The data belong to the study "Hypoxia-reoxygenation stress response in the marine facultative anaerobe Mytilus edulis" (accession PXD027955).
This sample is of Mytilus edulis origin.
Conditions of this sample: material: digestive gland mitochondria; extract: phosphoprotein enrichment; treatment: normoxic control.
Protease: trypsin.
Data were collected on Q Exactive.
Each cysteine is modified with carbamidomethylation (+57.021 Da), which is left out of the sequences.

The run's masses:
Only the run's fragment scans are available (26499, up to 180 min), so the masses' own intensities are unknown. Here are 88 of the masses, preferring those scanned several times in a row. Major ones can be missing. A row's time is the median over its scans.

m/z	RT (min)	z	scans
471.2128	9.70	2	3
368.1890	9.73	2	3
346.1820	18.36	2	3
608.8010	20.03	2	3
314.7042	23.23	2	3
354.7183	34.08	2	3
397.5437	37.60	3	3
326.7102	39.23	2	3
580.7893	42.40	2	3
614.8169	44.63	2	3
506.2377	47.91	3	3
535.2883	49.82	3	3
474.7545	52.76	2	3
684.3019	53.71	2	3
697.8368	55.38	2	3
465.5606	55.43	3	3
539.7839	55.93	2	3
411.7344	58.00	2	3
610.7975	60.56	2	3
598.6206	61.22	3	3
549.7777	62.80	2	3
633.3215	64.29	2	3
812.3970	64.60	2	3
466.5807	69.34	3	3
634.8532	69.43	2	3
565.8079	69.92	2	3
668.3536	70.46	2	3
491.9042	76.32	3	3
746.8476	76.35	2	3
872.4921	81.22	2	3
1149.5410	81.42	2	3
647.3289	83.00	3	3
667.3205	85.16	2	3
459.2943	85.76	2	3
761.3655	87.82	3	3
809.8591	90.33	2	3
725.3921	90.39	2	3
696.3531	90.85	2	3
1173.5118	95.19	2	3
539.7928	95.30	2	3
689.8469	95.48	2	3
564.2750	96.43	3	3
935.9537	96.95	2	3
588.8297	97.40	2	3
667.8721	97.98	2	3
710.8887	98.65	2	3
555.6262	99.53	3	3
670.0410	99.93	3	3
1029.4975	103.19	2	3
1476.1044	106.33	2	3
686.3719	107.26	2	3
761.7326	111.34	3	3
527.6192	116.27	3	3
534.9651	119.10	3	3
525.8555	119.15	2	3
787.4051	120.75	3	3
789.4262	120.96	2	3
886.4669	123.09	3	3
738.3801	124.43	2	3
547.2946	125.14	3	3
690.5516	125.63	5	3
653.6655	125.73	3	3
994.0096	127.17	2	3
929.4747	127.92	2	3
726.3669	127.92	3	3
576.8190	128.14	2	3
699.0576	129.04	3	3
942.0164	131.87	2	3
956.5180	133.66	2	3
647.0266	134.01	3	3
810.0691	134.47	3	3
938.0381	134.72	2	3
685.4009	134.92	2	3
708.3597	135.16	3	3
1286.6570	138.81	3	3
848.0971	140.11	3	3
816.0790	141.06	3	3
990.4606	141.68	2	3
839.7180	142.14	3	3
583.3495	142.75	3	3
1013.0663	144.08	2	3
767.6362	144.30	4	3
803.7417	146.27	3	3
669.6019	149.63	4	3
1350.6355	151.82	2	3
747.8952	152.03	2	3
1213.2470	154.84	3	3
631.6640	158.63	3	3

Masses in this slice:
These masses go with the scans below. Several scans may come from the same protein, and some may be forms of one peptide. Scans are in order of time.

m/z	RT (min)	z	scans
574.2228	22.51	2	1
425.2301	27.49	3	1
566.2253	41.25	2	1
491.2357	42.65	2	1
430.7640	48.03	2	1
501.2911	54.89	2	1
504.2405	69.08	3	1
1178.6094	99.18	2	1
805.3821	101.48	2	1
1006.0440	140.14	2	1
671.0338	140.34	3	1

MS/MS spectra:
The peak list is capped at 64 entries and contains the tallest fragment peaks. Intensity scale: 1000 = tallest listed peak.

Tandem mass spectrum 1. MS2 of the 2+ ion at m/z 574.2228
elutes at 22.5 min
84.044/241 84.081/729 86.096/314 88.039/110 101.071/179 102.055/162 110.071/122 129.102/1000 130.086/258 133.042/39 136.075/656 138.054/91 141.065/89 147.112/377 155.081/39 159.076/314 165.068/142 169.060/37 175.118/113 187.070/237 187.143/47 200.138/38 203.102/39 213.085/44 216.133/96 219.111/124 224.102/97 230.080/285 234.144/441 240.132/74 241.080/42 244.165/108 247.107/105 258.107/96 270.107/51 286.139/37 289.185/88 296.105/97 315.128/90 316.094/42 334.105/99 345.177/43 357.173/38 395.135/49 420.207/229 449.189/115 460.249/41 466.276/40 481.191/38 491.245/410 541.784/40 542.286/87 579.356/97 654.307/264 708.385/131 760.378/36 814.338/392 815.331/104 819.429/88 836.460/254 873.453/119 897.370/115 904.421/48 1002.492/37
Match: DAM(ox)CYAGESK (99%)
Protein: Clathrin heavy chain (MEDL_5852, A0A8S3Q3R5)
Fragment assignments: [(84.044, "E-H2O immonium"), (84.081, "K-NH3 immonium"), (88.039, "a1"), (102.055, "E immonium"), (129.102, "y1-H2O"), (130.086, "y1-NH3"), (133.042, "C(cam) immonium"), (136.075, "Y immonium"), (147.112, "y1"), (159.076, "a2"), (169.060, "b2-H2O"), (187.070, "b2"), (216.133, "y2-H2O"), (234.144, "y2"), (258.107, "internal AGE"), (270.107, "b3-CH4SO"), (316.094, "b3-H2O"), (334.105, "b3"), (345.177, "y3-H2O"), (395.135, "internal CYA"), (420.207, "y4"), (449.189, "y8-CH4SO²⁺"), (481.191, "y8²⁺"), (491.245, "y5"), (654.307, "y6"), (814.338, "y7"), (897.370, "y8-CH4SO")]

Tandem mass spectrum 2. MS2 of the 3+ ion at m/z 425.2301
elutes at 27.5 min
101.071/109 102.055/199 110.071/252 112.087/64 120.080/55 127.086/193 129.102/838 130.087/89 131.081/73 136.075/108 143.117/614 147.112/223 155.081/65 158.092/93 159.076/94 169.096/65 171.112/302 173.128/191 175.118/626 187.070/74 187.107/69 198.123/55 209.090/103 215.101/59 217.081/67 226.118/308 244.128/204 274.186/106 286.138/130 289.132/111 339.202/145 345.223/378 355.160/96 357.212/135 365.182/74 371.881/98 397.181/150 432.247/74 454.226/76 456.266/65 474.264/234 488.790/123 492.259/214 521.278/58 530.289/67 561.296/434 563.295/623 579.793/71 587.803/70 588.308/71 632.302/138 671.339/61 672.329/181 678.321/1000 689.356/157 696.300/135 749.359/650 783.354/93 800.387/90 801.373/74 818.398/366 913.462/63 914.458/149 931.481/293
Match: VDKLEQSEAVR (99%)
Protein: Clathrin heavy chain (MEDL_5852, A0A8S3Q3R5)
Fragment assignments: [(101.071, "Q immonium"), (102.055, "E immonium"), (112.087, "R-NH3 immonium"), (158.092, "y1-NH3"), (175.118, "y1"), (187.107, "a2"), (215.101, "b2"), (274.186, "y2"), (345.223, "y3"), (357.212, "internal DKL"), (474.264, "y4"), (530.289, "y9²⁺"), (561.296, "y5"), (587.803, "y10²⁺"), (588.308, "y10²⁺+i"), (671.339, "y6-H2O"), (672.329, "y6-NH3"), (689.356, "y6"), (800.387, "y7-H2O"), (801.373, "y7-NH3"), (818.398, "y7"), (913.462, "y8-H2O"), (914.458, "y8-NH3"), (931.481, "y8")]

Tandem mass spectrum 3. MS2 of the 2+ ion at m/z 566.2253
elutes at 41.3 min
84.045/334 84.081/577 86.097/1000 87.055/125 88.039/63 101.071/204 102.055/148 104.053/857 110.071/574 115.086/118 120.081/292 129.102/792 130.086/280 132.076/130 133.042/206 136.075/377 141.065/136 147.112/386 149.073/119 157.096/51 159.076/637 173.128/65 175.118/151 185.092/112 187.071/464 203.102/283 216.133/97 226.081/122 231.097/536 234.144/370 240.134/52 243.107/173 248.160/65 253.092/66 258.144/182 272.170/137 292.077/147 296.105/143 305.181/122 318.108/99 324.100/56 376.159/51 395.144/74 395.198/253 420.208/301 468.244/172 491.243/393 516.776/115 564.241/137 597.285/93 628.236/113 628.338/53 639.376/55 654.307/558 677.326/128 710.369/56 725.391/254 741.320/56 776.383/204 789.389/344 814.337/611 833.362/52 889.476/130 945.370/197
Relative to scan 1, the neutral mass is about 16.00 Da lighter. Shared peaks include that scan's b2, y1, y2, y4, y5, y6 and y7. Shifted by that mass: scan 1's b3 to 318.108.
Match: DAMCYAGESK (99%)
Protein: Clathrin heavy chain (MEDL_5852, A0A8S3Q3R5)
Fragment assignments: [(84.045, "E-H2O immonium"), (84.081, "K-NH3 immonium"), (88.039, "a1"), (102.055, "E immonium"), (104.053, "M immonium"), (129.102, "y1-H2O"), (130.086, "y1-NH3"), (133.042, "C(cam) immonium"), (136.075, "Y immonium"), (147.112, "y1"), (159.076, "a2"), (187.071, "b2"), (216.133, "y2-H2O"), (234.144, "y2"), (318.108, "b3"), (420.208, "y4"), (491.243, "y5"), (654.307, "y6"), (814.337, "y7"), (945.370, "y8")]

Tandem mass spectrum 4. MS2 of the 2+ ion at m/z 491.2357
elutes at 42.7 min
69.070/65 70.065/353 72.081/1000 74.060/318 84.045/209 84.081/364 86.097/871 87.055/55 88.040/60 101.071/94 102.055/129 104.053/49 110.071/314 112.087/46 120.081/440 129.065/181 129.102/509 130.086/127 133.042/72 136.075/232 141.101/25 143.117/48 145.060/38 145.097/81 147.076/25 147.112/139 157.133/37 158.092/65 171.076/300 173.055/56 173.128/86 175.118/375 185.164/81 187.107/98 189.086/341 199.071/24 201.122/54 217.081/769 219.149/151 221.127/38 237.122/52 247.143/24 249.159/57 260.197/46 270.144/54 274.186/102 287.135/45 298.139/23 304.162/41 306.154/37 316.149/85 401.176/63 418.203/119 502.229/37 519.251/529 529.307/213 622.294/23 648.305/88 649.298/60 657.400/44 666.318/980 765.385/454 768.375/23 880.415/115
Match: TDVFTNER (99%)
Protein: Hypoxia up-regulated protein 1 (MEDL_67483, A0A8S3VM98)
Fragment assignments: [(72.081, "V immonium"), (74.060, "a1"), (84.045, "E-H2O immonium"), (87.055, "N immonium"), (88.040, "D immonium"), (102.055, "E immonium"), (112.087, "R-NH3 immonium"), (120.081, "F immonium"), (158.092, "y1-NH3"), (175.118, "y1"), (189.086, "a2"), (199.071, "b2-H2O"), (217.081, "b2"), (219.149, "internal VF-CO"), (247.143, "internal VF"), (287.135, "y2-NH3"), (298.139, "b3-H2O"), (304.162, "y2"), (316.149, "b3"), (401.176, "y3-NH3"), (418.203, "y3"), (502.229, "y4-NH3"), (519.251, "y4"), (648.305, "y5-H2O"), (649.298, "y5-NH3"), (666.318, "y5"), (765.385, "y6"), (880.415, "y7")]

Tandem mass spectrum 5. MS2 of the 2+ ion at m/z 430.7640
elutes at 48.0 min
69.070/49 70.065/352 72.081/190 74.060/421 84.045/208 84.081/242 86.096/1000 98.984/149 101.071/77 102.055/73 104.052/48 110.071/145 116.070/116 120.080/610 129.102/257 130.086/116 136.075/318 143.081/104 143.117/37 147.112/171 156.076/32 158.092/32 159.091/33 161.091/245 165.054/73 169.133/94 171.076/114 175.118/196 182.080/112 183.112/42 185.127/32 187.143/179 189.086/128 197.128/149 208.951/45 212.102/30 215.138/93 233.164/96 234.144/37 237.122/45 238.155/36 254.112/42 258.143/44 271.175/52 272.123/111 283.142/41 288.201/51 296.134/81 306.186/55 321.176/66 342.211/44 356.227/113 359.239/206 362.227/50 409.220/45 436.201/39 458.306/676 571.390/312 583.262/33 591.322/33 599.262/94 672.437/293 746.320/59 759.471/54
Match: TSTIVALR (99%)
Protein: Hypoxia up-regulated protein 1 (MEDL_67483, A0A8S3VM98)
Fragment assignments: [(72.081, "V immonium"), (74.060, "a1"), (86.096, "L/I immonium"), (158.092, "y1-NH3"), (161.091, "a2"), (171.076, "b2-H2O"), (175.118, "y1"), (185.127, "internal AL"), (187.143, "internal TI-CO"), (189.086, "b2"), (197.128, "internal TI-H2O"), (215.138, "internal TI"), (271.175, "y2-NH3"), (272.123, "b3-H2O"), (288.201, "y2"), (342.211, "y3-NH3"), (359.239, "y3"), (458.306, "y4"), (571.390, "y5"), (672.437, "y6"), (759.471, "y7")]

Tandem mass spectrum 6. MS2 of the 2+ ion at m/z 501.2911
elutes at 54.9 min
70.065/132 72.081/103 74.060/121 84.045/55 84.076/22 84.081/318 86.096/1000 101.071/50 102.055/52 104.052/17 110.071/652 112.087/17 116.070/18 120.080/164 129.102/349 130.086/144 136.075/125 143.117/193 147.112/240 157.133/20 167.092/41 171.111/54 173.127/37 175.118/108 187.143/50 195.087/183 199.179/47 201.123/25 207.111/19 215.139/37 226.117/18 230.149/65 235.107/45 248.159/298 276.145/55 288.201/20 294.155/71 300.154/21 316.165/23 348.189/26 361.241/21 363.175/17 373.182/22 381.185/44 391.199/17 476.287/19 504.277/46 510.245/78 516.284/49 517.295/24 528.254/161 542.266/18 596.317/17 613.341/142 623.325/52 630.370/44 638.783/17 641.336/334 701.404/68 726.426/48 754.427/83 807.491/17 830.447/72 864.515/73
Match: HGVSFLITK (99%)
Protein: Clathrin heavy chain (MEDL_5852, A0A8S3Q3R5)
Fragment assignments: [(72.081, "V immonium"), (74.060, "T immonium"), (84.081, "K-NH3 immonium"), (86.096, "L/I immonium"), (110.071, "H immonium"), (120.080, "F immonium"), (129.102, "y1-H2O"), (130.086, "y1-NH3"), (147.112, "y1"), (167.092, "a2"), (187.143, "internal IT-CO"), (195.087, "b2"), (207.111, "internal SF-CO"), (215.139, "internal IT"), (230.149, "y2-H2O"), (235.107, "internal SF"), (248.159, "y2"), (276.145, "b3-H2O"), (294.155, "b3"), (348.189, "internal SFL"), (361.241, "y3"), (363.175, "b4-H2O"), (381.185, "b4"), (510.245, "b5-H2O"), (528.254, "b5"), (613.341, "a6"), (623.325, "b6-H2O"), (641.336, "b6"), (726.426, "a7"), (754.427, "b7"), (807.491, "y7"), (864.515, "y8")]

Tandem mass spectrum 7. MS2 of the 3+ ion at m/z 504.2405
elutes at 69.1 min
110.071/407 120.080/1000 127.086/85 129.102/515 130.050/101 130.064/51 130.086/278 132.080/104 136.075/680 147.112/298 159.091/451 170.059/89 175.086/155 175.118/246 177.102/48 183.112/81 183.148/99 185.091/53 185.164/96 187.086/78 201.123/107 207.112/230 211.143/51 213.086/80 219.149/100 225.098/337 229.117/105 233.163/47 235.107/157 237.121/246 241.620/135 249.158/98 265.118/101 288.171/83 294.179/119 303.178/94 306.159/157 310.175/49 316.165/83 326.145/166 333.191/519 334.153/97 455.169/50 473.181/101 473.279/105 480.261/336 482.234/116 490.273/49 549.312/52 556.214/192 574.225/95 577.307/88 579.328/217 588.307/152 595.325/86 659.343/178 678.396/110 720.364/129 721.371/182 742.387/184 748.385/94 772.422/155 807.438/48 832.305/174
Match: SHTM(ox)TEEVVFWK selected as M+1 (99%)
Protein: Clathrin heavy chain (MEDL_5852, A0A8S3Q3R5)
Fragment assignments: [(110.071, "H immonium"), (120.080, "F immonium"), (129.102, "y1-H2O"), (130.086, "y1-NH3"), (147.112, "y1"), (159.091, "W immonium"), (201.123, "internal EV-CO"), (225.098, "b2"), (229.117, "internal EV"), (306.159, "internal FW-CO"), (316.165, "y2-NH3"), (326.145, "b3"), (333.191, "y2"), (334.153, "internal FW"), (455.169, "b4-H2O"), (473.181, "b4"), (480.261, "y3"), (556.214, "b5-H2O"), (574.225, "b5"), (579.328, "y4"), (678.396, "y5"), (807.438, "y6"), (832.305, "b7")]

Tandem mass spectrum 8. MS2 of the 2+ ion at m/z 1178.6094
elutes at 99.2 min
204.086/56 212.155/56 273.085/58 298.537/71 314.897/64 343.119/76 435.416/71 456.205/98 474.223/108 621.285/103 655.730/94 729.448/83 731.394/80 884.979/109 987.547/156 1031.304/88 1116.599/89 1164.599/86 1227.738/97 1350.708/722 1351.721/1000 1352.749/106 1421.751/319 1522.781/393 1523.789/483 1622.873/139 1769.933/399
Match: none found

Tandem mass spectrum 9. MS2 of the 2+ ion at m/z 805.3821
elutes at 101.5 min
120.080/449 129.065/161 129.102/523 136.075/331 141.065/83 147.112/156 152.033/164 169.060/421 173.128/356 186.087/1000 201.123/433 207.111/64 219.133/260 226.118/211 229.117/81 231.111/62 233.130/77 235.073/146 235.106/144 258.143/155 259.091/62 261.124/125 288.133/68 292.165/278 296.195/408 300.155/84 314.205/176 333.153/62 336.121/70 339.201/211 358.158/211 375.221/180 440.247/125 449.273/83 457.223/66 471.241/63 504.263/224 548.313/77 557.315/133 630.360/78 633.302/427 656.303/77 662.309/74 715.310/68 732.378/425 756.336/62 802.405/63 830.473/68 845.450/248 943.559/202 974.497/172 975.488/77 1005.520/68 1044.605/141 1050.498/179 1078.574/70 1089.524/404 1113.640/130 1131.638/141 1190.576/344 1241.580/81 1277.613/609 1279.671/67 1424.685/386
Match: GQFSTDELVEEVEK (99%)
Protein: Clathrin heavy chain (MEDL_5852, A0A8S3Q3R5)
Fragment assignments: [(120.080, "F immonium"), (129.102, "y1-H2O"), (147.112, "y1"), (169.060, "b2-NH3"), (186.087, "b2"), (201.123, "internal VE-CO"), (207.111, "internal FS-CO"), (229.117, "internal VE"), (235.106, "internal FS"), (258.143, "y2-H2O"), (259.091, "internal EE"), (333.153, "b3"), (358.158, "internal DEL"), (375.221, "y3"), (457.223, "internal DELV"), (471.241, "internal ELVE"), (504.263, "y4"), (633.302, "y5"), (732.378, "y6"), (845.450, "y7"), (974.497, "y8"), (1089.524, "y9"), (1190.576, "y10"), (1277.613, "y11"), (1424.685, "y12")]

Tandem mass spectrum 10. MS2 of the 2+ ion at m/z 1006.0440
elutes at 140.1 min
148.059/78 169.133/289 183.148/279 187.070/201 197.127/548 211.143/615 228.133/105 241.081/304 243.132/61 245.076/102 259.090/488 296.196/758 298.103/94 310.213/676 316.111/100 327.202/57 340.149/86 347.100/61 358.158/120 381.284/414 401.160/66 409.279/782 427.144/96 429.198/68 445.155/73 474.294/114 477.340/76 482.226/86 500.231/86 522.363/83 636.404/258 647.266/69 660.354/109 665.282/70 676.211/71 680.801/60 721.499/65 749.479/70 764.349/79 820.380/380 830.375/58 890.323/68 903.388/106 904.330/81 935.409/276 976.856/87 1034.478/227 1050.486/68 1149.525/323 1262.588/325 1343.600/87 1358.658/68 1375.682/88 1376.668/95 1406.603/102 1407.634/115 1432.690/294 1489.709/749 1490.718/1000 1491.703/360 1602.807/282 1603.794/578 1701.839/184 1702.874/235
Match: LPVVIGGLLDVDCGEDVIK (99%)
Protein: Clathrin heavy chain (MEDL_5852, A0A8S3Q3R5)
Fragment assignments: [(169.133, "internal PV-CO"), (183.148, "a2"), (187.070, "internal GE"), (197.127, "internal PV"), (211.143, "b2"), (228.133, "internal IGG"), (245.076, "internal ED"), (296.196, "internal PVV"), (310.213, "b3"), (327.202, "internal VIGG"), (347.100, "internal CGE"), (381.284, "a4"), (409.279, "b4"), (474.294, "y4"), (522.363, "b5"), (636.404, "b7"), (660.354, "y6"), (721.499, "a8"), (749.479, "b8"), (820.380, "y7"), (935.409, "y8"), (1034.478, "y9"), (1262.588, "y11"), (1358.658, "y12-NH3"), (1375.682, "y12"), (1432.690, "y13"), (1489.709, "y14"), (1490.718, "y14+i"), (1602.807, "y15"), (1701.839, "y16")]

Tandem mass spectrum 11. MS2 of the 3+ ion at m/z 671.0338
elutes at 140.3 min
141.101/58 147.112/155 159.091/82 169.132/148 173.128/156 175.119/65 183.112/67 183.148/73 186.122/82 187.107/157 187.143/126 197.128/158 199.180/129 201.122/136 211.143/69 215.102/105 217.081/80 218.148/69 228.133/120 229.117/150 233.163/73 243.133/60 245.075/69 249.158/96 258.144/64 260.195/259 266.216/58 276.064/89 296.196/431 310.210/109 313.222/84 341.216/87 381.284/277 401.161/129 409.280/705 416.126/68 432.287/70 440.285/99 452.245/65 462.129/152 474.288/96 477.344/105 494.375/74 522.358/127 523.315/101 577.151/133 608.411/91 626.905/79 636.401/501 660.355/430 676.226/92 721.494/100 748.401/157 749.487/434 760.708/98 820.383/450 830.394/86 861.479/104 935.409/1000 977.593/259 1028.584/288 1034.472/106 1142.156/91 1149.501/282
Same neutral mass as scan 10, in a different charge state and at about the same time. Shared peaks include scan 10's b5, b7, b8, y4, y6, y7, y8 and y9.
Match: LPVVIGGLLDVDCGEDVIK (99%)
Protein: Clathrin heavy chain (MEDL_5852, A0A8S3Q3R5)
Fragment assignments: [(147.112, "y1"), (169.132, "internal PV-CO"), (183.148, "a2"), (187.107, "internal DV-CO"), (197.128, "internal PV"), (201.122, "internal LD-CO"), (211.143, "b2"), (215.102, "internal DV"), (217.081, "internal ED-CO"), (228.133, "internal IGG"), (229.117, "internal LD"), (245.075, "internal ED"), (260.195, "y2"), (276.064, "internal DC"), (296.196, "internal PVV"), (310.210, "b3"), (341.216, "internal IGGL"), (381.284, "a4"), (401.161, "internal GEDV"), (409.280, "b4"), (462.129, "internal DCGE"), (474.288, "y4"), (522.358, "b5"), (608.411, "a7"), (636.401, "b7"), (660.355, "y6"), (721.494, "a8"), (749.487, "b8"), (820.383, "y7"), (935.409, "y8"), (977.593, "b10"), (1034.472, "y9"), (1149.501, "y10")]

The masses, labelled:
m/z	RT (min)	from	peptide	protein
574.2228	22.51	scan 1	DAM(ox)CYAGESK	Clathrin heavy chain (A0A8S3Q3R5)
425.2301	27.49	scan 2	VDKLEQSEAVR	Clathrin heavy chain (A0A8S3Q3R5)
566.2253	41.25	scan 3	DAMCYAGESK	Clathrin heavy chain (A0A8S3Q3R5)
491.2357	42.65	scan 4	TDVFTNER	Hypoxia up-regulated protein 1 (A0A8S3VM98)
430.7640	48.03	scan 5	TSTIVALR	Hypoxia up-regulated protein 1 (A0A8S3VM98)
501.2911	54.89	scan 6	HGVSFLITK	Clathrin heavy chain (A0A8S3Q3R5)
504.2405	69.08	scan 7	SHTM(ox)TEEVVFWK selected as M+1	Clathrin heavy chain (A0A8S3Q3R5)
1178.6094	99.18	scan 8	not assigned	-
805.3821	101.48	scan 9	GQFSTDELVEEVEK	Clathrin heavy chain (A0A8S3Q3R5)
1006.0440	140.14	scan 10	LPVVIGGLLDVDCGEDVIK	Clathrin heavy chain (A0A8S3Q3R5)
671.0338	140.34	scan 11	LPVVIGGLLDVDCGEDVIK	Clathrin heavy chain (A0A8S3Q3R5)

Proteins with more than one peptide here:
- Scans 1, 2, 3, 6, 7, 9, 10 and 11: 6 peptides of Clathrin heavy chain (MEDL_5852, A0A8S3Q3R5). These scans cover residues 101-112, 276-284, 818-836, 844-857, 1567-1576 and 1641-1651 of its 1706 residues.
- Scans 4 and 5: 2 peptides of Hypoxia up-regulated protein 1 (MEDL_67483, A0A8S3VM98). These scans cover residues 58-65 and 261-268 of its 913 residues.